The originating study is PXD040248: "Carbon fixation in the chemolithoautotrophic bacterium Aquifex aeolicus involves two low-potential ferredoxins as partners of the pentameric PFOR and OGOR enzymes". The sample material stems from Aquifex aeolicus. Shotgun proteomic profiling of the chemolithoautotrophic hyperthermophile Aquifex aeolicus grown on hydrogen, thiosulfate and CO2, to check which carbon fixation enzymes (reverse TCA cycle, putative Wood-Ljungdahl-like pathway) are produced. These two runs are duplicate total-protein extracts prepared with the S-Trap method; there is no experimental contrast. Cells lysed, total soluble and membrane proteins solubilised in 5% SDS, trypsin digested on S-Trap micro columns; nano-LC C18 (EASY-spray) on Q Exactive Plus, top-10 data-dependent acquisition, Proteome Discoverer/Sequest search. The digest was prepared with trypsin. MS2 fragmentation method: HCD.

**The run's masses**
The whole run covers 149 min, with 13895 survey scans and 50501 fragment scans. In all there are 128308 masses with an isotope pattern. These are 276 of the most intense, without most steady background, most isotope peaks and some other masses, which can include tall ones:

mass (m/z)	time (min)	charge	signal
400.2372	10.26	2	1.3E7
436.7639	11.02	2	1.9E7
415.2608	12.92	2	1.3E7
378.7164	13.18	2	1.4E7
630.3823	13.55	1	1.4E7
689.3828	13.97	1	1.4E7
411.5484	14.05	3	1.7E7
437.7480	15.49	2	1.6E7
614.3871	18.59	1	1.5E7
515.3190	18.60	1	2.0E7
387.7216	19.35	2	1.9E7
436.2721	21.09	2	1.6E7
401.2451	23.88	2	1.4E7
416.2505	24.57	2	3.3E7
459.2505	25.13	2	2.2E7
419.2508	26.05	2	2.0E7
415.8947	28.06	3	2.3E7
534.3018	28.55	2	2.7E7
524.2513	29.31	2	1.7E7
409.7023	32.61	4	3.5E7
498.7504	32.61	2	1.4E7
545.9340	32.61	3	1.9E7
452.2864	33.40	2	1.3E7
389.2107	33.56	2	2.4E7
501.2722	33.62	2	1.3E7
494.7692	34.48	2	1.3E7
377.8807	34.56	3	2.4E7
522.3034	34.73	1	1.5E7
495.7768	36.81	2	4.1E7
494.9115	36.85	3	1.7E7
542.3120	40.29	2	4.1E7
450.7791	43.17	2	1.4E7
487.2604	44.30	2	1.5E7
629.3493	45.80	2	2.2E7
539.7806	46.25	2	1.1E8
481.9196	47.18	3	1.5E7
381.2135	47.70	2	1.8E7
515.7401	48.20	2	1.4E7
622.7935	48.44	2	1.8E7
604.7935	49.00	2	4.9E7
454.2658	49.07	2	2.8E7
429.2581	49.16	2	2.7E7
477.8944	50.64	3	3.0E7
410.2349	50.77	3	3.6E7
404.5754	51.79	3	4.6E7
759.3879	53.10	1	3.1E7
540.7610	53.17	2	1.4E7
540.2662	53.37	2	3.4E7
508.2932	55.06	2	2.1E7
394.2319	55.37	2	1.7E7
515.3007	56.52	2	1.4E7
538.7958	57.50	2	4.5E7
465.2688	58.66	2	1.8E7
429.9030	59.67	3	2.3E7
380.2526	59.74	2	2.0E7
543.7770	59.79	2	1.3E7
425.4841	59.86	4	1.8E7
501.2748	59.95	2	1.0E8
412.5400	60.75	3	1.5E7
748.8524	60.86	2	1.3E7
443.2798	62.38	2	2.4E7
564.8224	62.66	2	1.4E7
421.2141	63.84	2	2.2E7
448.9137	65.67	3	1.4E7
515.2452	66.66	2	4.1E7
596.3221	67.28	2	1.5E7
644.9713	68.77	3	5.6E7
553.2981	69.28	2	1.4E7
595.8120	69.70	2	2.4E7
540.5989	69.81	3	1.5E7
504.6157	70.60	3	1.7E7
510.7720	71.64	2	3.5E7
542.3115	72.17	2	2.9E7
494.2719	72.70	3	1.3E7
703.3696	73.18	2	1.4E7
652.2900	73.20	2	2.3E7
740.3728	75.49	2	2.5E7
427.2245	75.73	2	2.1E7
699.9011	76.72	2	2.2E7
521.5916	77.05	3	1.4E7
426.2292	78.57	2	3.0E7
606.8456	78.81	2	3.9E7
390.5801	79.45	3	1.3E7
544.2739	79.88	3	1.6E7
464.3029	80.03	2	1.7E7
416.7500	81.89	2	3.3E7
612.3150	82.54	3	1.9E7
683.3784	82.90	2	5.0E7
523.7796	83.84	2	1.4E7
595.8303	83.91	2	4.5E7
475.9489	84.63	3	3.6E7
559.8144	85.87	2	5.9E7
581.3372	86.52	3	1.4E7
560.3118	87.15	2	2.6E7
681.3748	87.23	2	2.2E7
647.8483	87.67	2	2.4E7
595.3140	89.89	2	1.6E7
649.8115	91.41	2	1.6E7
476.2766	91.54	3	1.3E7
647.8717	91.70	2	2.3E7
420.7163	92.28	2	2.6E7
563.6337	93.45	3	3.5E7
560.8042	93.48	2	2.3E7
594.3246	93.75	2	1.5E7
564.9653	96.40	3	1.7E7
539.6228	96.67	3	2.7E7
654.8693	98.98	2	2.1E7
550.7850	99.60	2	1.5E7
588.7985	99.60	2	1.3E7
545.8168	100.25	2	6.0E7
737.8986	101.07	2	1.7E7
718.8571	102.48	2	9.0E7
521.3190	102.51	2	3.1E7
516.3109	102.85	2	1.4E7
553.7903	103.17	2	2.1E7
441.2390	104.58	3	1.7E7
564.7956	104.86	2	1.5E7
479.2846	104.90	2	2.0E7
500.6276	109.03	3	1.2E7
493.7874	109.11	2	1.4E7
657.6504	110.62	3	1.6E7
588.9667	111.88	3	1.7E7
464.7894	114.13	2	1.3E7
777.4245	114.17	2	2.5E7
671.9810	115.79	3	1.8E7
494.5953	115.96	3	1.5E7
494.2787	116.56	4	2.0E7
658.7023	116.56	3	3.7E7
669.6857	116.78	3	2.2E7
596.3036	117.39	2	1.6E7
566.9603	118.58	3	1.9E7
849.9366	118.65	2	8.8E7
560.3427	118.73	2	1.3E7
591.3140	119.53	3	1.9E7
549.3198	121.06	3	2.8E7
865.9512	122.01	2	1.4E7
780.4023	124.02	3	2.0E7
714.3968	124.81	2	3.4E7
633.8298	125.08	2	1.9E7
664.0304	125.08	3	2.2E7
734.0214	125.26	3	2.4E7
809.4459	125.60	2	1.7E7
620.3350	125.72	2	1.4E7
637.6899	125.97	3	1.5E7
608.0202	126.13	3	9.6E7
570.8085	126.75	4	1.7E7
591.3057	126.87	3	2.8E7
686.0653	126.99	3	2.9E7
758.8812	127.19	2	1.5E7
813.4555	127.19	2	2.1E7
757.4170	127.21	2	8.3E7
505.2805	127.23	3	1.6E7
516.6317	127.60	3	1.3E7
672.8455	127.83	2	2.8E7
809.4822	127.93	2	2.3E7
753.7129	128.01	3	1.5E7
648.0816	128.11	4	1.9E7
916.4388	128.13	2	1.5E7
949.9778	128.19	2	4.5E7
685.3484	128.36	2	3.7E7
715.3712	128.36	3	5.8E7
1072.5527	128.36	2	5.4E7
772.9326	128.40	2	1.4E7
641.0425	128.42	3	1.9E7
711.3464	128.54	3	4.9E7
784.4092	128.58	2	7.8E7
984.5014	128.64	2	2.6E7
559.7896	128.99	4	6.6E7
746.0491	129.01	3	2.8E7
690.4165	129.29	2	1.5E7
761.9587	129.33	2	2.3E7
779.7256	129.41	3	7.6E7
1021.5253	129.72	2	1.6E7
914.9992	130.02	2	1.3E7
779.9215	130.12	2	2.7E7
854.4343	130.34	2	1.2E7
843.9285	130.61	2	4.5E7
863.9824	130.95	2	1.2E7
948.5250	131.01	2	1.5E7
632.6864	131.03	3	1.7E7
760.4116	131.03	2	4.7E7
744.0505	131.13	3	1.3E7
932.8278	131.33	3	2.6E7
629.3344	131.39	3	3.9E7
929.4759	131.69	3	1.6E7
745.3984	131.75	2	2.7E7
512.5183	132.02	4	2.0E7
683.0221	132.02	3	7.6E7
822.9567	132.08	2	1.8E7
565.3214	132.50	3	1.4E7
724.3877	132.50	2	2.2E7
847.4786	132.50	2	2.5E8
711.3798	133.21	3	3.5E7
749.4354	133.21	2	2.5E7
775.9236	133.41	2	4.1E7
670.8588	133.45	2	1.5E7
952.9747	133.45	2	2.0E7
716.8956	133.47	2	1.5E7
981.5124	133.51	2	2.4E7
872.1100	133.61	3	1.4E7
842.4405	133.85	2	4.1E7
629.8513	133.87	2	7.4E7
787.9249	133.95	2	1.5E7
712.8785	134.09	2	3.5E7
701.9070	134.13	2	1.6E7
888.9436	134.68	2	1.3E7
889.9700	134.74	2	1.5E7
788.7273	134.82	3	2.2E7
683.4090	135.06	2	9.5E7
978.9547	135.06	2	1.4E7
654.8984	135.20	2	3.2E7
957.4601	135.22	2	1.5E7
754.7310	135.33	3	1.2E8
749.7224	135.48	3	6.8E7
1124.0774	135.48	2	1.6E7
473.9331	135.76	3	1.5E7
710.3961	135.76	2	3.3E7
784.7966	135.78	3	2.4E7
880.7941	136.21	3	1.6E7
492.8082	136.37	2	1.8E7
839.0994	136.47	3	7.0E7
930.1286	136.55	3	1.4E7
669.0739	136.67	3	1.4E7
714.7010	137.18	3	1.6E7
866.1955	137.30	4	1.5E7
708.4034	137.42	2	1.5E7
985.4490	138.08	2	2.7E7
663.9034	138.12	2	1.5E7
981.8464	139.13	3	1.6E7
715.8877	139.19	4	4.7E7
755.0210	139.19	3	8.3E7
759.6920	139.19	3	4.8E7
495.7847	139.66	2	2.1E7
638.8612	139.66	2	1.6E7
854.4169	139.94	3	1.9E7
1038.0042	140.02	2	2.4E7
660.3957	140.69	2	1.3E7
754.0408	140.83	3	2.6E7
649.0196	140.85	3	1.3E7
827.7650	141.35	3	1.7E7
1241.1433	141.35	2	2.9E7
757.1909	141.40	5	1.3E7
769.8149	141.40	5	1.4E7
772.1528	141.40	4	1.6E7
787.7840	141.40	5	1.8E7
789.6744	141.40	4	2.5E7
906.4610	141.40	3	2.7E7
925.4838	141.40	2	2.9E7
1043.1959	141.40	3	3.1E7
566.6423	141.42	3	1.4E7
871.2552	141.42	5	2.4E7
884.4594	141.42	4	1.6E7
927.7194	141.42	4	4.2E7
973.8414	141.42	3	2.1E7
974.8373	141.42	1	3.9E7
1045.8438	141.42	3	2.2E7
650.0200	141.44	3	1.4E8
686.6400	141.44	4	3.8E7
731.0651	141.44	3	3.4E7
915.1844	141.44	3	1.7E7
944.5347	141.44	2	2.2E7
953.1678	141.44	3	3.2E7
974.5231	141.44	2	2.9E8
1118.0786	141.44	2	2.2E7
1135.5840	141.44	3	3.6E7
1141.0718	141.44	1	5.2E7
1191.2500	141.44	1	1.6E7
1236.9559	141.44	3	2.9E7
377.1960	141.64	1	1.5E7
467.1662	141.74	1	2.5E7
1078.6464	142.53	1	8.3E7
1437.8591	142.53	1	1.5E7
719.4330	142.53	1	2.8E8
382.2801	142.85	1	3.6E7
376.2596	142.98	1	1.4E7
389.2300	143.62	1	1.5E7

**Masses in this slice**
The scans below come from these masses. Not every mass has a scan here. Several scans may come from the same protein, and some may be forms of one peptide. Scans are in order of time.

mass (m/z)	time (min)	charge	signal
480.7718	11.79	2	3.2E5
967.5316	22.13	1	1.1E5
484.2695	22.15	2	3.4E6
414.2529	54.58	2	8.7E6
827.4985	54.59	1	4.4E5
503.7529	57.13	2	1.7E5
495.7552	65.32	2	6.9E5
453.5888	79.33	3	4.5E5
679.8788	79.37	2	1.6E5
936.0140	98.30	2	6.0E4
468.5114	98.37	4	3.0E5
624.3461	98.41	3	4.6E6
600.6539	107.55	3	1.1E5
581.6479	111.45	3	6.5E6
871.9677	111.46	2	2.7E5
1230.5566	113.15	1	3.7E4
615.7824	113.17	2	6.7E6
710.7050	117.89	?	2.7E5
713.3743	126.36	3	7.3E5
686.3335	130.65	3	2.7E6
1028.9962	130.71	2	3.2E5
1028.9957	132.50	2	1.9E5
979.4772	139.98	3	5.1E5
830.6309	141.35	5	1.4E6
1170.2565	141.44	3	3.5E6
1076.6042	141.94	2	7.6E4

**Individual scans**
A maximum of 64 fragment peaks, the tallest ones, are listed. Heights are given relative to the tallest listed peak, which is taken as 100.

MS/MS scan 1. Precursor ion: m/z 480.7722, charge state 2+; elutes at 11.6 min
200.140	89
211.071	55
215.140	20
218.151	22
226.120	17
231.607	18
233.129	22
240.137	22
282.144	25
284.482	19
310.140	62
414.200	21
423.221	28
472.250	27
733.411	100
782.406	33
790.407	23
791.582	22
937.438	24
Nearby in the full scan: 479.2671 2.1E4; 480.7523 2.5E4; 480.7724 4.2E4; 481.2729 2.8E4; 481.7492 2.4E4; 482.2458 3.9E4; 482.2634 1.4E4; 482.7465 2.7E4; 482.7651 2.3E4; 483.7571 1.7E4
Match: none found

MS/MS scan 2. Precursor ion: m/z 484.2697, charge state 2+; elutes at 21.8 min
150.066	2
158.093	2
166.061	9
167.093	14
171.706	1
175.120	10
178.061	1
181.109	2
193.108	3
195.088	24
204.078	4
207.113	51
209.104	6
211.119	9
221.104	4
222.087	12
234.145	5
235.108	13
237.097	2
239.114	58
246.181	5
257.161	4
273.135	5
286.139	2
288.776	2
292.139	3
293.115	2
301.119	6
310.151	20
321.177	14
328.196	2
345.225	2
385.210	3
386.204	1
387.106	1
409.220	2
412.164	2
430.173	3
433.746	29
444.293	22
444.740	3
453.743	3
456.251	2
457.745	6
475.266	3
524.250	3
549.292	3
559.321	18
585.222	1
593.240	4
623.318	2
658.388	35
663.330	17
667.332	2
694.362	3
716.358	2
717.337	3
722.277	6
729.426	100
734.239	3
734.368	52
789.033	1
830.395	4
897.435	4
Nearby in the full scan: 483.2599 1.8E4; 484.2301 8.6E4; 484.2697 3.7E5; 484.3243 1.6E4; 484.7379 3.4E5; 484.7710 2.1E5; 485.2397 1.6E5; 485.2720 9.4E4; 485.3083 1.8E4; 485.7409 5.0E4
Match: THAVDVAVR
Match confidence: near certain
Runners-up: none close
Fragment annotation: 175.120 -> y1; 345.225 -> y3; 444.293 -> y4; 559.321 -> y5; 658.388 -> y6; 729.426 -> y7; 433.746 -> y8++; 239.114 -> b2; 310.151 -> b3; 409.220 -> b4; 524.250 -> b5; 623.318 -> b6; 158.093 -> y1-NH3; 257.161 -> y2-NH3; 328.196 -> y3-NH3; 221.104 -> b2-H2O; 292.139 -> b3-H2O; 211.119 -> a2; 475.266 -> p-H2O++; 181.109 -> internal HA-CO; 209.104 -> internal HA; 286.139 -> internal AVD; 385.210 -> internal AVDV
Probably co-isolated: AYANDISSK/2 at m/z 484.74, with 234.145 -> y2; 235.108 -> b2; 321.177 -> y3; 549.292 -> y5; 663.330 -> y6; 734.368 -> y7; 897.435 -> y8

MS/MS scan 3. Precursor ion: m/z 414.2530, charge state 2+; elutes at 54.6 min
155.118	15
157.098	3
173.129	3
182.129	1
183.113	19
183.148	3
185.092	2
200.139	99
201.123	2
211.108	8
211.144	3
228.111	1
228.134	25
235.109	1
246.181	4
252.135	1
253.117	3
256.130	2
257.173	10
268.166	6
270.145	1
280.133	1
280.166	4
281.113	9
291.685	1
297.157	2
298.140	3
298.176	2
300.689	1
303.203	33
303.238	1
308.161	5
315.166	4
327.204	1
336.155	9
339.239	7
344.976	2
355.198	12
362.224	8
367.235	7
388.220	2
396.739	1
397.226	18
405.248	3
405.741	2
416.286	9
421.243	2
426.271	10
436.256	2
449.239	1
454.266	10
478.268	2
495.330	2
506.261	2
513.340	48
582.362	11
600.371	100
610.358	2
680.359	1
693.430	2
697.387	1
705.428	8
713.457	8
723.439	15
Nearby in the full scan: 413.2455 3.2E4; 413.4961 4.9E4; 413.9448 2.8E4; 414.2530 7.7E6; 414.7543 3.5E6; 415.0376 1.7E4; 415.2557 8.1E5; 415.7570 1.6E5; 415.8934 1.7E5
Match: NLSPLGVK
Match confidence: near certain
Runners-up: none close
Fragment annotation: 246.181 -> y2; 303.203 -> y3; 416.286 -> y4; 513.340 -> y5; 257.173 -> y5++; 600.371 -> y6; 300.689 -> y6++; 713.457 -> y7; 228.134 -> b2; 315.166 -> b3; 582.362 -> y6-H2O; 291.685 -> y6-H2O++; 211.108 -> b2-NH3; 297.157 -> b3-H2O; 298.140 -> b3-NH3; 200.139 -> a2; 405.248 -> p-H2O++; 405.741 -> p-NH3++; 157.098 -> internal GV; 173.129 -> internal LS-CO; 183.113 -> internal LS-H2O; 183.148 -> internal PL-CO; 185.092 -> internal SP; 201.123 -> internal LS; 211.144 -> internal PL; 268.166 -> internal PLG; 280.166 -> internal LSP-H2O; 298.176 -> internal LSP; 355.198 -> internal SPLG; 367.235 -> internal PLGV

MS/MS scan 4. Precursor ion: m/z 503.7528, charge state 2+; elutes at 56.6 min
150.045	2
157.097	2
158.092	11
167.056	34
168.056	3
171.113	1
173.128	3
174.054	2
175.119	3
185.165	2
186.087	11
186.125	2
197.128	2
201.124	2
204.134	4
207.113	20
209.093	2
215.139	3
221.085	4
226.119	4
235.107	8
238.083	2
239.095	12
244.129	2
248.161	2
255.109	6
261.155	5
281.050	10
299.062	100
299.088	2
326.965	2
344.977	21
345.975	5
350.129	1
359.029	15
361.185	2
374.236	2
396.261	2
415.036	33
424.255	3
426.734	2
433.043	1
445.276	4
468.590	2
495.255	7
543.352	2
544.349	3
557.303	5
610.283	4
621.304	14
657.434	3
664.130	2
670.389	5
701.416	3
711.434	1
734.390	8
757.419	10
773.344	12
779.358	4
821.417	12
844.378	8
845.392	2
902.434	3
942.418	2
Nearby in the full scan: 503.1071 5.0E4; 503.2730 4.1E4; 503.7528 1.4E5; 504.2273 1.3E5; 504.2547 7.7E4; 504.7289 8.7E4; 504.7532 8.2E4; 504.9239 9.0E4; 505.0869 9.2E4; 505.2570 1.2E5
Match: NASLGEM[Oxidation]IR
Match confidence: very likely
Runners-up: none close
Fragment annotation: 175.119 -> y1; 621.304 -> y5; 734.390 -> y6; 821.417 -> y7; 186.087 -> b2; 557.303 -> y5-CH4SO; 670.389 -> y6-CH4SO; 757.419 -> y7-CH4SO; 255.109 -> b3-H2O; 158.092 -> a2

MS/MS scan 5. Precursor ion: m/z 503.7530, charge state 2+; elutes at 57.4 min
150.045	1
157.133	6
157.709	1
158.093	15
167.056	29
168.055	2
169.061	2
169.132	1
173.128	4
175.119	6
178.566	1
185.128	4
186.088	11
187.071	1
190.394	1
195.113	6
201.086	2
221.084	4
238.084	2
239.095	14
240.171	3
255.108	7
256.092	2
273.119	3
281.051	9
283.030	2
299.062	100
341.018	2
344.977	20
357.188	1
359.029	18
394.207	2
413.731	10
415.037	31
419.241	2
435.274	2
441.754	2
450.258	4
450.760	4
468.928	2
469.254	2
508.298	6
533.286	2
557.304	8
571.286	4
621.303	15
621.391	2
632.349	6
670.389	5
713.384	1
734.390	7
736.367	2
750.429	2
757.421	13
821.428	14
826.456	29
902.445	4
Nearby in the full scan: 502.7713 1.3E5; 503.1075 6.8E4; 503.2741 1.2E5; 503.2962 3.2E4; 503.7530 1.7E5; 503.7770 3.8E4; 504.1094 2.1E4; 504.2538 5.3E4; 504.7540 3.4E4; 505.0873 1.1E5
The same precursor as scan 4. Recurring here: scan 4's b2, y1, y5, y6 and y7.
Match: NASLGEM[Oxidation]IR
Match confidence: near certain
Runners-up: none close
Fragment annotation: 175.119 -> y1; 621.303 -> y5; 734.390 -> y6; 821.428 -> y7; 186.088 -> b2; 273.119 -> b3; 557.304 -> y5-CH4SO; 670.389 -> y6-CH4SO; 757.421 -> y7-CH4SO; 169.061 -> b2-NH3; 255.108 -> b3-H2O; 256.092 -> b3-NH3; 158.093 -> a2

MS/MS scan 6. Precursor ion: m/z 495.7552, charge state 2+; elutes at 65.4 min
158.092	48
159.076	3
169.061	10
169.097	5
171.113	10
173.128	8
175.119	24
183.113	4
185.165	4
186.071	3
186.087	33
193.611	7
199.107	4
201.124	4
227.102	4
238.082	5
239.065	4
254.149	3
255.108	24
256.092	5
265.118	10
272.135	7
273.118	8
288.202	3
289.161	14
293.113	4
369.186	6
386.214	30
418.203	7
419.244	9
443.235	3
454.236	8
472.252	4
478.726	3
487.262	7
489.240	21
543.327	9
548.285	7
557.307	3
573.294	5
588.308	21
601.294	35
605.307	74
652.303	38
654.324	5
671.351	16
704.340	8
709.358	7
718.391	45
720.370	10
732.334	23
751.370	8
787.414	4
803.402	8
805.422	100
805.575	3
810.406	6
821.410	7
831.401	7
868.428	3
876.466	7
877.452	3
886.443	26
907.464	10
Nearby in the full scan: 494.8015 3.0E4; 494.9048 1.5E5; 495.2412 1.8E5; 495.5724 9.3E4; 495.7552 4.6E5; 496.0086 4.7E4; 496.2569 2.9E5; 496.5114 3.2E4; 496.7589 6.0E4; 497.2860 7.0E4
Relative to scan 4, the neutral mass is about 16.00 Da lighter. Recurring here: that scan's b2 and y1. Moved by the same mass: that scan's y5 to 605.307, y6 to 718.391, y7 to 805.422.
Match: NASLGEMIR
Match confidence: near certain
Runners-up: none close
Fragment annotation: 175.119 -> y1; 288.202 -> y2; 419.244 -> y3; 548.285 -> y4; 605.307 -> y5; 718.391 -> y6; 805.422 -> y7; 876.466 -> y8; 186.087 -> b2; 273.118 -> b3; 787.414 -> y7-H2O; 169.061 -> b2-NH3; 255.108 -> b3-H2O; 256.092 -> b3-NH3; 158.092 -> a2; 159.076 -> internal AS; 171.113 -> internal LG; 173.128 -> internal SL-CO; 183.113 -> internal SL-H2O; 201.124 -> internal SL

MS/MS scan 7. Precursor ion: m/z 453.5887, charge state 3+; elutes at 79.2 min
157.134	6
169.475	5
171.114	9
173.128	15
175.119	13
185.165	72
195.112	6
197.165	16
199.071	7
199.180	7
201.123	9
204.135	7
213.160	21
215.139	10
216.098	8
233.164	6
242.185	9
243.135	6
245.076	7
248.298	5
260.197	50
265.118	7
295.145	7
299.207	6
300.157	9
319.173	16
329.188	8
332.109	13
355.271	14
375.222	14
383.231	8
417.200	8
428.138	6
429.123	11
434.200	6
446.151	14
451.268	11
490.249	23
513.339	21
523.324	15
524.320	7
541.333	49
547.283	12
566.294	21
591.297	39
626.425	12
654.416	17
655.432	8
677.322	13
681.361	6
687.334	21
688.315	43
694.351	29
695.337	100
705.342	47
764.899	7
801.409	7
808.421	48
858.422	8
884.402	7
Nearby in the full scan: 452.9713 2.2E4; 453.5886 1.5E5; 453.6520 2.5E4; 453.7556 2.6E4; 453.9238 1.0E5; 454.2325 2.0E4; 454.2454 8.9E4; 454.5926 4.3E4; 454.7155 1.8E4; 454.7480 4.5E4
Match: KILEGLNTDDLK
Match confidence: near certain
Runners-up: none close
Fragment annotation: 260.197 -> y2; 375.222 -> y3; 490.249 -> y4; 591.297 -> y5; 705.342 -> y6; 242.185 -> b2; 355.271 -> b3; 541.333 -> b5; 654.416 -> b6; 687.334 -> y6-H2O; 688.315 -> y6-NH3; 858.422 -> y8-NH3; 523.324 -> b5-H2O; 513.339 -> a5; 626.425 -> a6; 300.157 -> internal LEG; 332.109 -> internal TDD; 446.151 -> internal NTDD
Probably co-isolated: VLEDYLR/2 at m/z 454.25, with 175.119 -> y1; 213.160 -> b2; 451.268 -> y3; 566.294 -> y4; 695.337 -> y5; 808.421 -> y6

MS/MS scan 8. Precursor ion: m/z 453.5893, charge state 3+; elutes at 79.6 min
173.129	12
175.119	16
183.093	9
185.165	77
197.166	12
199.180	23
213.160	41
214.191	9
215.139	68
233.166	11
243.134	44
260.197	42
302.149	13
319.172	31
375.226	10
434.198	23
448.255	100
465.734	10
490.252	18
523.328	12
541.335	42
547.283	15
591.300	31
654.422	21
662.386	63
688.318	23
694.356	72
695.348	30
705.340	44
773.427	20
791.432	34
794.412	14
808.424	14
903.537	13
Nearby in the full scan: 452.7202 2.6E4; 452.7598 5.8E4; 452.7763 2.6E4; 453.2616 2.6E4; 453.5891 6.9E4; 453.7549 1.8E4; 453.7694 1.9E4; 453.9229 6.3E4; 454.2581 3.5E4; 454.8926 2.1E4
Same precursor as scan 7 and at about the same time. Recurring here: that scan's b5, b6, y2, y3, y4, y5 and y6.
Match: KILEGLNTDDLK
Match confidence: near certain
Runners-up: none close
Fragment annotation: 260.197 -> y2; 375.226 -> y3; 490.252 -> y4; 591.300 -> y5; 705.340 -> y6; 541.335 -> b5; 654.422 -> b6; 688.318 -> y6-NH3; 523.328 -> b5-H2O; 214.191 -> a2

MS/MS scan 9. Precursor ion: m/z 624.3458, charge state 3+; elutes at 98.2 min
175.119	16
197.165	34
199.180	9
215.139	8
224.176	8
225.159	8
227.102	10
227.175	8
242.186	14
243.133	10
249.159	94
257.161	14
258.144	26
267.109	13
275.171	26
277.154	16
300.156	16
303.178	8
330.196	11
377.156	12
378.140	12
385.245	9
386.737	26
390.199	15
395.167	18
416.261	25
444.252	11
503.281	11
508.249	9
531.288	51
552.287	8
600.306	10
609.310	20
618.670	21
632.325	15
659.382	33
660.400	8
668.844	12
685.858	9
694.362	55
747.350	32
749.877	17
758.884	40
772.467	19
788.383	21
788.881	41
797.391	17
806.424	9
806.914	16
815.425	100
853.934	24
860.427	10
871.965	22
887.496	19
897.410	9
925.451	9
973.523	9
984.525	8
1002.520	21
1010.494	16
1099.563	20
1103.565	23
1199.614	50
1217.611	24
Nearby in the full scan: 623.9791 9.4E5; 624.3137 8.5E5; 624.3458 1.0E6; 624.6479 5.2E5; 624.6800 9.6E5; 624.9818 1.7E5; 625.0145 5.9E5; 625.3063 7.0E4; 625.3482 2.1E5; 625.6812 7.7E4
Against scan 8, the neutral mass is about 512.27 Da heavier. Shifted by that mass: that scan's y2 to 772.467 (y6 here), y3 to 887.496 (y7 here), y4 to 1002.520 (y8 here), y5 to 1103.565 (y9 here), y6 to 1217.611 (y10 here).
Match: KILEGLNTDDLKDLQR
Match confidence: near certain
Runners-up: none close
Fragment annotation: 175.119 -> y1; 303.178 -> y2; 416.261 -> y3; 531.288 -> y4; 659.382 -> y5; 330.196 -> y5++; 772.467 -> y6; 386.737 -> y6++; 887.496 -> y7; 444.252 -> y7++; 1002.520 -> y8; 1103.565 -> y9; 552.287 -> y9++; 1217.611 -> y10; 609.310 -> y10++; 694.362 -> y12++; 758.884 -> y13++; 815.425 -> y14++; 871.965 -> y15++; 242.186 -> b2; 1099.563 -> b10; 600.306 -> y10-H2O++; 749.877 -> y13-H2O++; 806.424 -> y14-H2O++; 806.914 -> y14-NH3++; 224.176 -> b2-H2O; 225.159 -> b2-NH3; 618.670 -> p-NH3+++; 199.180 -> internal IL-CO; 215.139 -> internal LE-CO; 227.175 -> internal IL; 243.133 -> internal LE; 300.156 -> internal LEG
Probably co-isolated: YLQEHPELIDEIDQK/3 at m/z 623.98, with 275.171 -> y2; 277.154 -> b2; 390.199 -> y3; 503.281 -> y4; 632.325 -> y5; 747.350 -> y6; 897.410 -> b7; 973.523 -> y8; 1010.494 -> b8; 1199.614 -> y10

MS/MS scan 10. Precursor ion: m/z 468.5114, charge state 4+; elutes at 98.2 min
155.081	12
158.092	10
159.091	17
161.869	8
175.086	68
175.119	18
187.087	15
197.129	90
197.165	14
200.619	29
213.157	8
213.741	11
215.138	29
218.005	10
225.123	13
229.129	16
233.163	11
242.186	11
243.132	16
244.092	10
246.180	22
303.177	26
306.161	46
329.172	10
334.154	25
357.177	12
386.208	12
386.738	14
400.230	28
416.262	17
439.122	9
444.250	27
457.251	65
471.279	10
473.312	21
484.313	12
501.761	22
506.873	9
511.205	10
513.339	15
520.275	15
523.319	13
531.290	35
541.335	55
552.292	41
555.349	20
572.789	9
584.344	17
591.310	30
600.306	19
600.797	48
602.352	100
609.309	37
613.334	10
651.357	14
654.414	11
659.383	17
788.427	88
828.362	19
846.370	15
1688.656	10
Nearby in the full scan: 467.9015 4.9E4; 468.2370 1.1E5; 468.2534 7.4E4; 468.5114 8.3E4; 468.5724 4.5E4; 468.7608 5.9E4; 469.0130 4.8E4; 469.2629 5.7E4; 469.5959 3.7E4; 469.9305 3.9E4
The same neutral mass as scan 9, at another charge and at about the same time. The peaks in common include scan 9's y2, y3, y4, y5, y6++, y7++, y9++ and y10++.
Match: KILEGLNTDDLKDLQR
Match confidence: near certain
Runners-up: none close
Fragment annotation: 175.119 -> y1; 303.177 -> y2; 416.262 -> y3; 531.290 -> y4; 659.383 -> y5; 386.738 -> y6++; 444.250 -> y7++; 501.761 -> y8++; 552.292 -> y9++; 609.309 -> y10++; 242.186 -> b2; 484.313 -> b4; 541.335 -> b5; 654.414 -> b6; 158.092 -> y1-NH3; 600.306 -> y10-H2O++; 600.797 -> y10-NH3++; 523.319 -> b5-H2O; 513.339 -> a5; 357.177 -> internal DLQ

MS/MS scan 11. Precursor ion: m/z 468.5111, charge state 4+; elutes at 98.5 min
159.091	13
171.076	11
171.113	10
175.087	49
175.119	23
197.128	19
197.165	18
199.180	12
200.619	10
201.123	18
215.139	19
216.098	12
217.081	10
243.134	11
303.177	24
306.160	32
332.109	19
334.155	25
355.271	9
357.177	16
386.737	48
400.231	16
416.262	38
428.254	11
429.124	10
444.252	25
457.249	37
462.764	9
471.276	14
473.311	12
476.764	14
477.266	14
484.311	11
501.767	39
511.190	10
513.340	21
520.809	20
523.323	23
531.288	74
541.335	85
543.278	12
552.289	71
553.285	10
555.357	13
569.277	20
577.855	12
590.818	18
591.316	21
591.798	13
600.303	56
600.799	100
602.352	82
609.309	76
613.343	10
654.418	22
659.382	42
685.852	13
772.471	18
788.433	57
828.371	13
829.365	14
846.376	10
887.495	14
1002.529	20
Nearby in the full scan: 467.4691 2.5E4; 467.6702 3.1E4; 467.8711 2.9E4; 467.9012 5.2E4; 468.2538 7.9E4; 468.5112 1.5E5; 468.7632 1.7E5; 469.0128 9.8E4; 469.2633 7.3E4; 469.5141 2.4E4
The same neutral mass as scan 9, at another charge and at about the same time. Recurring here: that scan's y5, y6, y6++, y7, y7++, y8, y9++ and y10++.
Match: KILEGLNTDDLKDLQR
Match confidence: near certain
Runners-up: none close
Fragment annotation: 175.119 -> y1; 303.177 -> y2; 416.262 -> y3; 531.288 -> y4; 659.382 -> y5; 772.471 -> y6; 386.737 -> y6++; 887.495 -> y7; 444.252 -> y7++; 1002.529 -> y8; 501.767 -> y8++; 552.289 -> y9++; 609.309 -> y10++; 355.271 -> b3; 484.311 -> b4; 541.335 -> b5; 654.418 -> b6; 543.278 -> y9-H2O++; 600.303 -> y10-H2O++; 600.799 -> y10-NH3++; 685.852 -> y12-NH3++; 523.323 -> b5-H2O; 513.340 -> a5; 171.113 -> internal GL; 215.139 -> internal LE-CO; 216.098 -> internal NT; 217.081 -> internal TD; 243.134 -> internal LE; 332.109 -> internal TDD; 357.177 -> internal DLQ

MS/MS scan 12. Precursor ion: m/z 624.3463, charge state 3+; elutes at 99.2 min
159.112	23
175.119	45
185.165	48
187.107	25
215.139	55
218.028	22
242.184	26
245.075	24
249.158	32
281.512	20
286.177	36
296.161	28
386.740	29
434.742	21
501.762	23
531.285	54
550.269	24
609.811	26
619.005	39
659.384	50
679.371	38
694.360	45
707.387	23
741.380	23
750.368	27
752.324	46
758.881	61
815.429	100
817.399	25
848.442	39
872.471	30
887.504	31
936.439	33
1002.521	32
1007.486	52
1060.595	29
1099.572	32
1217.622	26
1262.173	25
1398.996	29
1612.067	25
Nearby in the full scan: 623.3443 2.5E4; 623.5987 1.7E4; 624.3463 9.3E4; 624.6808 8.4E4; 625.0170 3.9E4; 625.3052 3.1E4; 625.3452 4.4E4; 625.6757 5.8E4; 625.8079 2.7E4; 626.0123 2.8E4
The same neutral mass as scan 10, at another charge. The peaks in common include that scan's b2, y1, y4, y5, y6++ and y8++.
Match: KILEGLNTDDLKDLQR
Match confidence: near certain
Runners-up: none close
Fragment annotation: 175.119 -> y1; 531.285 -> y4; 659.384 -> y5; 386.740 -> y6++; 887.504 -> y7; 1002.521 -> y8; 501.762 -> y8++; 1217.622 -> y10; 694.360 -> y12++; 758.881 -> y13++; 815.429 -> y14++; 242.184 -> b2; 1099.572 -> b10; 750.368 -> y13-NH3++

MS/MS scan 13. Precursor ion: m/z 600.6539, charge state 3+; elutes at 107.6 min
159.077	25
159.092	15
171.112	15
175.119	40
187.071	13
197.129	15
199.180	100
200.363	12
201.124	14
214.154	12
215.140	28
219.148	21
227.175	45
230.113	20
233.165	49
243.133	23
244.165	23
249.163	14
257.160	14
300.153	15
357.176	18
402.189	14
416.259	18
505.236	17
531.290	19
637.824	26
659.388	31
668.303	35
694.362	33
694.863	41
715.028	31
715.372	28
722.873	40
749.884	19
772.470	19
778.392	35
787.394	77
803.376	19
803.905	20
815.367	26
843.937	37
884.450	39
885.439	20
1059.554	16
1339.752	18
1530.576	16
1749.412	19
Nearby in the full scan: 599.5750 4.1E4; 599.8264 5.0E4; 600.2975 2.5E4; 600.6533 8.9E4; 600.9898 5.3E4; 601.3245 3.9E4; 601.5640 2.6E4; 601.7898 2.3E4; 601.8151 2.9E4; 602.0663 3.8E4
Match: ILEGLNTDD[Carbamidomethyl]LKDLQR
Match confidence: toss-up
Runners-up: ILEGLNTD[Carbamidomethyl]DLKDLQR - long shot
The fragments leave the site open.
Fragment annotation for the leading candidate: 175.119 -> y1; 416.259 -> y3; 531.290 -> y4; 659.388 -> y5; 772.470 -> y6; 1059.554 -> y8; 637.824 -> y10++; 694.362 -> y11++; 722.873 -> y12++; 787.394 -> y13++; 843.937 -> y14++; 227.175 -> b2; 778.392 -> y13-H2O++; 199.180 -> a2; 159.077 -> internal EG-CO; 171.112 -> internal GL; 187.071 -> internal EG; 215.140 -> internal LE-CO; 243.133 -> internal LE; 300.153 -> internal LEG; 357.176 -> internal DLQ; 694.863 -> y11++ 13C

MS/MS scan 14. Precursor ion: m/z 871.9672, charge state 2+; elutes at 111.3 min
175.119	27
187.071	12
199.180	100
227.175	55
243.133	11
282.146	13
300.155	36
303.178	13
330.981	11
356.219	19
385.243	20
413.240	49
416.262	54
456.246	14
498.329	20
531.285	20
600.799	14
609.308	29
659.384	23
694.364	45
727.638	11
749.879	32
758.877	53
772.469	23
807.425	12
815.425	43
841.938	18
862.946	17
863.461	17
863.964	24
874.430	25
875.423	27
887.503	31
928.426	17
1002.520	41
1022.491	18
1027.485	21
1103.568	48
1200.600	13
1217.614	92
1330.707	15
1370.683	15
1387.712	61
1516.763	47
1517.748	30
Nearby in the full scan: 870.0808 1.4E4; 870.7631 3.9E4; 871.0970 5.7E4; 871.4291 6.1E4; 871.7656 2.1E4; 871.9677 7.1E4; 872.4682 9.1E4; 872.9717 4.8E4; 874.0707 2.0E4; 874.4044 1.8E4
Relative to scan 11, this peptide measures about 128.10 Da lighter. Recurring here: that scan's y2, y3, y4, y5, y6, y7, y8 and y10++. Moved by the same mass: scan 11's b3 to 227.175 (b2 here), b4 to 356.219 (b3 here), b5 to 413.240 (b4 here).
Match: ILEGLNTDDLKDLQR
Match confidence: near certain
Runners-up: none close
Fragment annotation: 175.119 -> y1; 303.178 -> y2; 416.262 -> y3; 531.285 -> y4; 659.384 -> y5; 772.469 -> y6; 887.503 -> y7; 1002.520 -> y8; 1103.568 -> y9; 1217.614 -> y10; 609.308 -> y10++; 1330.707 -> y11; 1387.712 -> y12; 694.364 -> y12++; 1516.763 -> y13; 758.877 -> y13++; 815.425 -> y14++; 227.175 -> b2; 356.219 -> b3; 413.240 -> b4; 1200.600 -> y10-NH3; 600.799 -> y10-NH3++; 1370.683 -> y12-NH3; 749.879 -> y13-H2O++; 199.180 -> a2; 385.243 -> a4; 863.461 -> p-NH3++; 187.071 -> internal EG; 243.133 -> internal LE; 282.146 -> internal LEG-H2O; 300.155 -> internal LEG; 863.964 -> p-NH3++ 13C

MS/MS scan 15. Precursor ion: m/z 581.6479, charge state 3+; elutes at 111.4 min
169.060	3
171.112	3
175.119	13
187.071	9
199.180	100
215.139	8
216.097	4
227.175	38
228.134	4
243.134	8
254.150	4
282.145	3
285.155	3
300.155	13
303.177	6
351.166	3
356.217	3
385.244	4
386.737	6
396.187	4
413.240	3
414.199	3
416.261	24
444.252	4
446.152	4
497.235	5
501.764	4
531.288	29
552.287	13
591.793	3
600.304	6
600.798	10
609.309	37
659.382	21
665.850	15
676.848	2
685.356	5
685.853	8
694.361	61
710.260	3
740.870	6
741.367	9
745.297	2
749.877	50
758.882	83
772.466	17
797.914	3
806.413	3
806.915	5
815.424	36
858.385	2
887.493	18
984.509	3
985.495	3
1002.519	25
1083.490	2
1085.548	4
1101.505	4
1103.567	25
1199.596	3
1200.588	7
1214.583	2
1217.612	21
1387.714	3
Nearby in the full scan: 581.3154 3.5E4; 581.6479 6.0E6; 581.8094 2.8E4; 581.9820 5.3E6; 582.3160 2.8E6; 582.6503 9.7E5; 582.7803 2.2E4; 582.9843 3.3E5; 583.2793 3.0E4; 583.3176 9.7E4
Same neutral mass as scan 14, at another charge and at about the same time. Recurring here: that scan's y8, y9, y10, y10++, y12, y12++, y13++ and y14++.
Match: ILEGLNTDDLKDLQR
Match confidence: near certain
Runners-up: none close
Fragment annotation: 175.119 -> y1; 303.177 -> y2; 416.261 -> y3; 531.288 -> y4; 659.382 -> y5; 772.466 -> y6; 386.737 -> y6++; 887.493 -> y7; 444.252 -> y7++; 1002.519 -> y8; 501.764 -> y8++; 1103.567 -> y9; 552.287 -> y9++; 1217.612 -> y10; 609.309 -> y10++; 665.850 -> y11++; 1387.714 -> y12; 694.361 -> y12++; 758.882 -> y13++; 815.424 -> y14++; 227.175 -> b2; 356.217 -> b3; 413.240 -> b4; 984.509 -> y8-H2O; 985.495 -> y8-NH3; 1085.548 -> y9-H2O; 1199.596 -> y10-H2O; 1200.588 -> y10-NH3; 600.304 -> y10-H2O++; 600.798 -> y10-NH3++; 685.356 -> y12-H2O++; 685.853 -> y12-NH3++; 749.877 -> y13-H2O++; 806.413 -> y14-H2O++; 806.915 -> y14-NH3++; 199.180 -> a2; 385.244 -> a4; 169.060 -> internal EG-H2O; 171.112 -> internal GL; 187.071 -> internal EG; 215.139 -> internal LE-CO; 216.097 -> internal NT; 228.134 -> internal LN; 243.134 -> internal LE; 282.145 -> internal LEG-H2O; 285.155 -> internal GLN; 300.155 -> internal LEG; 414.199 -> internal EGLN; 446.152 -> internal NTDD

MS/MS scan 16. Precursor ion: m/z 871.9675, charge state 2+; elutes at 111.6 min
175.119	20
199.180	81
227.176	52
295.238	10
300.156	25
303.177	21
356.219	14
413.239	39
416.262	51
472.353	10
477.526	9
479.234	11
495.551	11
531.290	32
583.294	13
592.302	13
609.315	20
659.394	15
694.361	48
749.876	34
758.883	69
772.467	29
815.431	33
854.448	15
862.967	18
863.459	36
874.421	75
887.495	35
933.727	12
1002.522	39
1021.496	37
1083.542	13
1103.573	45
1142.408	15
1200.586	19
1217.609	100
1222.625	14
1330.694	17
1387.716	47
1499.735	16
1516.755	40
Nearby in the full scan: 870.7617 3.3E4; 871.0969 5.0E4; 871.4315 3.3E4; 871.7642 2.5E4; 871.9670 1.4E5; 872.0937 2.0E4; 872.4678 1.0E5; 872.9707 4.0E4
Same precursor as scan 14 and at about the same time. Shared peaks include that scan's y10, y10++, y11, y12, y12++, y13, y13++ and y14++.
Match: ILEGLNTDDLKDLQR
Match confidence: near certain
Runners-up: none close
Fragment annotation: 175.119 -> y1; 303.177 -> y2; 416.262 -> y3; 531.290 -> y4; 772.467 -> y6; 887.495 -> y7; 1002.522 -> y8; 1103.573 -> y9; 1217.609 -> y10; 609.315 -> y10++; 1330.694 -> y11; 1387.716 -> y12; 694.361 -> y12++; 1516.755 -> y13; 758.883 -> y13++; 815.431 -> y14++; 227.176 -> b2; 356.219 -> b3; 413.239 -> b4; 1200.586 -> y10-NH3; 1499.735 -> y13-NH3; 749.876 -> y13-H2O++; 199.180 -> a2; 862.967 -> p-H2O++; 863.459 -> p-NH3++; 300.156 -> internal LEG

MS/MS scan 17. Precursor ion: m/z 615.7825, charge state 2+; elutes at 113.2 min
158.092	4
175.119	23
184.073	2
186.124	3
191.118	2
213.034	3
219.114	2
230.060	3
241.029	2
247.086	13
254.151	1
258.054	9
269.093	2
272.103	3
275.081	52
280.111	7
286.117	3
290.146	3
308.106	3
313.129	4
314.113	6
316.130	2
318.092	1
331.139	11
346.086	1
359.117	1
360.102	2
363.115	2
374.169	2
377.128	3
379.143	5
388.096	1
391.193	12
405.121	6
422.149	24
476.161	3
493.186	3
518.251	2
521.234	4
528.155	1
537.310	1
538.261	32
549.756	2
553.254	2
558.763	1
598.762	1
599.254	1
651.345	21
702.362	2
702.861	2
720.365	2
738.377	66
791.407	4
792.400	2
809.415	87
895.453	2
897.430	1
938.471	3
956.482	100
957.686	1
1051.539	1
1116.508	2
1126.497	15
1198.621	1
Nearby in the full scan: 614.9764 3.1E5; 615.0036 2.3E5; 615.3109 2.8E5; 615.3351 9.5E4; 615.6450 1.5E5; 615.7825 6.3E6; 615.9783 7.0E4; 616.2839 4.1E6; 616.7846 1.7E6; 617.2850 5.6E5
Match: NC[Carbamidomethyl]FASLFTDR
Match confidence: near certain
Runners-up: none close
Fragment annotation: 175.119 -> y1; 290.146 -> y2; 391.193 -> y3; 538.261 -> y4; 651.345 -> y5; 738.377 -> y6; 809.415 -> y7; 956.482 -> y8; 1116.508 -> y9; 558.763 -> y9++; 275.081 -> b2; 422.149 -> b3; 493.186 -> b4; 158.092 -> y1-NH3; 374.169 -> y3-NH3; 521.234 -> y4-NH3; 720.365 -> y6-H2O; 791.407 -> y7-H2O; 938.471 -> y8-H2O; 549.756 -> y9-H2O++; 258.054 -> b2-NH3; 405.121 -> b3-NH3; 476.161 -> b4-NH3; 247.086 -> a2; 191.118 -> internal FA-CO; 219.114 -> internal FA; 280.111 -> internal C[Carbamidomethyl]F-CO; 308.106 -> internal C[Carbamidomethyl]F; 379.143 -> internal C[Carbamidomethyl]FA

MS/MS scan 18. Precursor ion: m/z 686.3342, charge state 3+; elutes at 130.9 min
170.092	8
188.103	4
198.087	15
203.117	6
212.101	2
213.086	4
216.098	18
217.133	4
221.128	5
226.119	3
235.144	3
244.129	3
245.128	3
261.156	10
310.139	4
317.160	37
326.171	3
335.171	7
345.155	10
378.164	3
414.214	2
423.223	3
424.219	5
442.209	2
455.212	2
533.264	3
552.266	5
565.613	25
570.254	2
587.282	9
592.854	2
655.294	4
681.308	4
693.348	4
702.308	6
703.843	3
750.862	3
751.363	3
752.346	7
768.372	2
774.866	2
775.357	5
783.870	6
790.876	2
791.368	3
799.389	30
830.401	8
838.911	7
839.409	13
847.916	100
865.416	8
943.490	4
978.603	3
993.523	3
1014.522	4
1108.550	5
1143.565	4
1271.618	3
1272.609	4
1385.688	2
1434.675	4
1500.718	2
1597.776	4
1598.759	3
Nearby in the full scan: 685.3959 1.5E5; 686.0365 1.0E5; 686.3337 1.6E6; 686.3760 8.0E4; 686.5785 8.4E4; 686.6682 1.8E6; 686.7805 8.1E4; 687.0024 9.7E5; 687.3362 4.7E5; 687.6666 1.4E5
Match: GGTFPPDLEEAIKDYYNK
Match confidence: near certain
Runners-up: none close
Fragment annotation: 261.156 -> y2; 424.219 -> y3; 587.282 -> y4; 702.308 -> y5; 830.401 -> y6; 943.490 -> y7; 1014.522 -> y8; 1143.565 -> y9; 1272.609 -> y10; 1385.688 -> y11; 693.348 -> y11++; 1500.718 -> y12; 750.862 -> y12++; 1597.776 -> y13; 799.389 -> y13++; 847.916 -> y14++; 216.098 -> b3; 244.129 -> y2-NH3; 570.254 -> y4-NH3; 790.876 -> y13-NH3++; 838.911 -> y14-H2O++; 839.409 -> y14-NH3++; 198.087 -> b3-H2O; 345.155 -> b4-H2O; 442.209 -> b5-H2O; 188.103 -> a3; 213.086 -> internal PD; 217.133 -> internal FP-CO; 245.128 -> internal FP; 310.139 -> internal PPD; 326.171 -> internal PDL; 423.223 -> internal PPDL; 455.212 -> internal PDLE; 552.266 -> internal PPDLE; 655.294 -> internal PDLEEA; 681.308 -> internal PPDLEE; 751.363 -> y12++ 13C

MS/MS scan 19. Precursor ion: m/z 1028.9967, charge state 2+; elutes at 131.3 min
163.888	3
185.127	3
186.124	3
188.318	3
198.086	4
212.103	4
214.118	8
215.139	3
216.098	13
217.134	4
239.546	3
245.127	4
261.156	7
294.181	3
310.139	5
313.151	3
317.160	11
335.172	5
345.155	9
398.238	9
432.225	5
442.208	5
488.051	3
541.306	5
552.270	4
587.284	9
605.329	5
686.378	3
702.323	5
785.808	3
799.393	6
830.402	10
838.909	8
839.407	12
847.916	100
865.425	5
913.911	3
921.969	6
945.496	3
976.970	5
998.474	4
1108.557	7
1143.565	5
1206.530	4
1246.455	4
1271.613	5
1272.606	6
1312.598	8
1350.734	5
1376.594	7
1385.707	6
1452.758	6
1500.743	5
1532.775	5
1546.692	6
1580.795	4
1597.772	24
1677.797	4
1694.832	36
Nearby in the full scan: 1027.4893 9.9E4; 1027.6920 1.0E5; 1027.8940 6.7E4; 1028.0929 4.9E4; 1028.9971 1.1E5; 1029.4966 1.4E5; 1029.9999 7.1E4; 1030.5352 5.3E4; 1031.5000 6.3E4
The same neutral mass as scan 18, in a different charge state and at about the same time. Shared peaks include that scan's y6, y9, y10, y11, y12, y13, y13++ and y14++.
Match: GGTFPPDLEEAIKDYYNK
Match confidence: near certain
Runners-up: none close
Fragment annotation: 261.156 -> y2; 587.284 -> y4; 830.402 -> y6; 1143.565 -> y9; 1272.606 -> y10; 1385.707 -> y11; 1500.743 -> y12; 1597.772 -> y13; 799.393 -> y13++; 1694.832 -> y14; 847.916 -> y14++; 216.098 -> b3; 1677.797 -> y14-NH3; 838.909 -> y14-H2O++; 839.407 -> y14-NH3++; 198.086 -> b3-H2O; 345.155 -> b4-H2O; 442.208 -> b5-H2O; 185.127 -> internal AI; 217.134 -> internal FP-CO; 245.127 -> internal FP; 310.139 -> internal PPD; 552.270 -> internal PPDLE

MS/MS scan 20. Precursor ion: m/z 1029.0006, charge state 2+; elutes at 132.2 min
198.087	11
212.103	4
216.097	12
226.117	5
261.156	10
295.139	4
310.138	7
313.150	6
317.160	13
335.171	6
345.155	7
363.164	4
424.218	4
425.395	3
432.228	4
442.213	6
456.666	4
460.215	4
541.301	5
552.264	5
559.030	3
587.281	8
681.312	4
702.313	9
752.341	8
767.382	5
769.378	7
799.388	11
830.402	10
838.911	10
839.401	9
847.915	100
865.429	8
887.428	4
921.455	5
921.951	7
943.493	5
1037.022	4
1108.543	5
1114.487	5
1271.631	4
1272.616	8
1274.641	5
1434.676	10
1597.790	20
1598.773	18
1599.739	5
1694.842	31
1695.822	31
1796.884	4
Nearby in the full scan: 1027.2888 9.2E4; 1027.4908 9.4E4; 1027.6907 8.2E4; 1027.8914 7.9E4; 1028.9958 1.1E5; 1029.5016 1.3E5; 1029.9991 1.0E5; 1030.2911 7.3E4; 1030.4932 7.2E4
The same neutral mass as scan 18, at another charge. The peaks in common include that scan's y4, y5, y6, y7, y10, y13, y13++ and y14++.
Match: GGTFPPDLEEAIKDYYNK
Match confidence: near certain
Runners-up: none close
Fragment annotation: 261.156 -> y2; 424.218 -> y3; 587.281 -> y4; 702.313 -> y5; 830.402 -> y6; 943.493 -> y7; 1272.616 -> y10; 1597.790 -> y13; 799.388 -> y13++; 1694.842 -> y14; 847.915 -> y14++; 921.455 -> y15++; 216.097 -> b3; 363.164 -> b4; 460.215 -> b5; 1114.487 -> b11; 838.911 -> y14-H2O++; 839.401 -> y14-NH3++; 198.087 -> b3-H2O; 345.155 -> b4-H2O; 442.213 -> b5-H2O; 767.382 -> b8-H2O; 335.171 -> a4; 310.138 -> internal PPD; 552.264 -> internal PPDLE; 681.312 -> internal PPDLEE; 921.951 -> y15++ 13C

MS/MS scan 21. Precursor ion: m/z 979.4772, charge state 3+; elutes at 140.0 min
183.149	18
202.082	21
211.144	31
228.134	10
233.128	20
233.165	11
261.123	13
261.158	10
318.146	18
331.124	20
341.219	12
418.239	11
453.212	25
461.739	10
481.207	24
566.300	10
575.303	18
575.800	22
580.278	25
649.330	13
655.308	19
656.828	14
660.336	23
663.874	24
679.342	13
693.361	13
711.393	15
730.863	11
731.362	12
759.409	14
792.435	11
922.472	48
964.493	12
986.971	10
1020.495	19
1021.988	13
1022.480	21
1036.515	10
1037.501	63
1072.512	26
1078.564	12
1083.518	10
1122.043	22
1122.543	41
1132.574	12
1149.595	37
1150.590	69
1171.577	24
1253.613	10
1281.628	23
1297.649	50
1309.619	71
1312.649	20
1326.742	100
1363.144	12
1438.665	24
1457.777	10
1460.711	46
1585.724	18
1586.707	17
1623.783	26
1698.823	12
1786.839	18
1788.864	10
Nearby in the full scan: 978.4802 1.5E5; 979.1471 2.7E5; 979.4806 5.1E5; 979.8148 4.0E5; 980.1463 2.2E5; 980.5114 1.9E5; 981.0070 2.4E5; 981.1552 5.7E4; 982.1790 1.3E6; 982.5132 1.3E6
Match: IPYGYVVTANAYYYFLDYNNLRDK picked at isotope +1
Match confidence: very likely
Runners-up: none close
Fragment annotation: 418.239 -> y3; 759.409 -> y6; 922.472 -> y7; 461.739 -> y7++; 1037.501 -> y8; 1150.590 -> y9; 575.800 -> y9++; 1297.649 -> y10; 649.330 -> y10++; 1460.711 -> y11; 730.863 -> y11++; 1623.783 -> y12; 1786.839 -> y13; 1021.988 -> y16++; 1072.512 -> y17++; 1122.043 -> y18++; 1171.577 -> y19++; 1281.628 -> y21++; 1363.144 -> y22++; 211.144 -> b2; 693.361 -> b6; 792.435 -> b7; 1078.564 -> b10; 1149.595 -> b11; 1312.649 -> b12; 1132.574 -> b11-NH3; 183.149 -> a2; 228.134 -> internal NL; 233.128 -> internal PY-CO; 233.165 -> internal FL-CO; 261.123 -> internal PY; 261.158 -> internal FL; 318.146 -> internal PYG; 481.207 -> internal PYGY; 580.278 -> internal PYGYV; 679.342 -> internal PYGYVV; 731.362 -> y11++ 13C; 1122.543 -> y18++ 13C

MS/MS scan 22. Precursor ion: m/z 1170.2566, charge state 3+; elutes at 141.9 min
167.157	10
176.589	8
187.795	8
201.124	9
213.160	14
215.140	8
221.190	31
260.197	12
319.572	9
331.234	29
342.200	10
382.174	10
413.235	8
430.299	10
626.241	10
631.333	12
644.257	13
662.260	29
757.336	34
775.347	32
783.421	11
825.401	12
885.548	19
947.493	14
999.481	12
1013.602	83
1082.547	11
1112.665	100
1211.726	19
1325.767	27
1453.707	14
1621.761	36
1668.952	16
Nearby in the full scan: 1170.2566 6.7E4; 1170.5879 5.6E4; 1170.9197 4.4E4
Match: SSATAEDLPDASFAGQQETYLNVVGAENVLVAIK picked at isotope +1
Match confidence: very likely
Runners-up: none close
Fragment annotation: 260.197 -> y2; 331.234 -> y3; 430.299 -> y4; 885.548 -> y8; 1013.602 -> y10; 1112.665 -> y11; 1211.726 -> y12; 1325.767 -> y13; 662.260 -> b7; 775.347 -> b8; 644.257 -> b7-H2O; 757.336 -> b8-H2O; 213.160 -> internal VL

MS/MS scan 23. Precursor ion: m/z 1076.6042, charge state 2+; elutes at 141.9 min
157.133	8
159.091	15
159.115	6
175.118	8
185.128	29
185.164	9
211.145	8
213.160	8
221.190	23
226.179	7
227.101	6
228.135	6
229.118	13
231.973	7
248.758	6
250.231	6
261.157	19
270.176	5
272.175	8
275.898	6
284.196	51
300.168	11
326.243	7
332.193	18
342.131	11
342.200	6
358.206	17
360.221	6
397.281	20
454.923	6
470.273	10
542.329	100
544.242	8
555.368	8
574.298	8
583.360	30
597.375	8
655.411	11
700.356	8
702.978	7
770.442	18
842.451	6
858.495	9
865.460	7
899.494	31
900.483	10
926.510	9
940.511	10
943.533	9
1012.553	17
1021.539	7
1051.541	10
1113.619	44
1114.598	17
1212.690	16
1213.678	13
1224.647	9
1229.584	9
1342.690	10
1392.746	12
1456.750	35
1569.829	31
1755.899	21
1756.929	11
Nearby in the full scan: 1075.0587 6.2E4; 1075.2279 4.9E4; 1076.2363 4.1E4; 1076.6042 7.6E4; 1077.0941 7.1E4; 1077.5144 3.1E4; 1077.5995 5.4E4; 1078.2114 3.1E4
Match: ALVLWLDEVTIEDIPIAGGK
Match confidence: very likely
Runners-up: none close
Fragment annotation: 261.157 -> y3; 332.193 -> y4; 542.329 -> y6; 655.411 -> y7; 770.442 -> y8; 899.494 -> y9; 1012.553 -> y10; 1113.619 -> y11; 1212.690 -> y12; 1456.750 -> y14; 1569.829 -> y15; 1755.899 -> y16; 185.128 -> b2; 284.196 -> b3; 397.281 -> b4; 583.360 -> b5; 940.511 -> b8; 157.133 -> a2; 555.368 -> a5; 185.164 -> internal LV-CO; 211.145 -> internal IP; 213.160 -> internal LV; 229.118 -> internal LD; 272.175 -> internal LW-CO; 300.168 -> internal LW; 326.243 -> internal LVL; 544.242 -> internal WLDE; 159.091 -> imm(W)

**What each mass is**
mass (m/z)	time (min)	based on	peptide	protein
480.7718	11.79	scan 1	no label	-
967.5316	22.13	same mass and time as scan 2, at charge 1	THAVDVAVR	ppsA
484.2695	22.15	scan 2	THAVDVAVR	ppsA
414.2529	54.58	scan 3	NLSPLGVK	ppsA
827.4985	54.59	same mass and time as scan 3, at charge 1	NLSPLGVK	ppsA
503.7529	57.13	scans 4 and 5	NASLGEM[Oxidation]IR	ppsA
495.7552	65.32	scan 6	NASLGEMIR	ppsA
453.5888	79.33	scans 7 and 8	KILEGLNTDDLK	ppsA
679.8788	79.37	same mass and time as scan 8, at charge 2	KILEGLNTDDLK	ppsA
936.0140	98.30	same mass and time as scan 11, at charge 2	KILEGLNTDDLKDLQR	ppsA
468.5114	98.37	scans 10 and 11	KILEGLNTDDLKDLQR	ppsA
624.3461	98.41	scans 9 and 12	KILEGLNTDDLKDLQR	ppsA
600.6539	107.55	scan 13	ILEGLNTDD[Carbamidomethyl]LKDLQR (only a guess)	ppsA, if the peptide is right
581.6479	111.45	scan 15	ILEGLNTDDLKDLQR	ppsA
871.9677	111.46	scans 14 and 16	ILEGLNTDDLKDLQR	ppsA
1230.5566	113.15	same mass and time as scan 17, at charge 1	NC[Carbamidomethyl]FASLFTDR	ppsA
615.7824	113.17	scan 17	NC[Carbamidomethyl]FASLFTDR	ppsA
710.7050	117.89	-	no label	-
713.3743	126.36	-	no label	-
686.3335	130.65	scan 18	GGTFPPDLEEAIKDYYNK	ppsA
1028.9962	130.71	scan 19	GGTFPPDLEEAIKDYYNK	ppsA
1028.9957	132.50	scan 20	GGTFPPDLEEAIKDYYNK	ppsA
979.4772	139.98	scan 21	IPYGYVVTANAYYYFLDYNNLRDK picked at isotope +1	ppsA
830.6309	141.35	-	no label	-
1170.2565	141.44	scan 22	SSATAEDLPDASFAGQQETYLNVVGAENVLVAIK picked at isotope +1	ppsA
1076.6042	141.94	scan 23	ALVLWLDEVTIEDIPIAGGK	ppsA

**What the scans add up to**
- Scans 2, 3, 4, 5, 6, 7, 8, 9, 10, 11, 12, 14, 15, 16, 17, 18, 19, 20, 21, 22 and 23: 11 peptides of Phosphoenolpyruvate synthase (ppsA, O67899). These scans cover residues 8-68, 71-86, 97-114 and 121-173 of its 856 residues. Scan 13 may belong here too.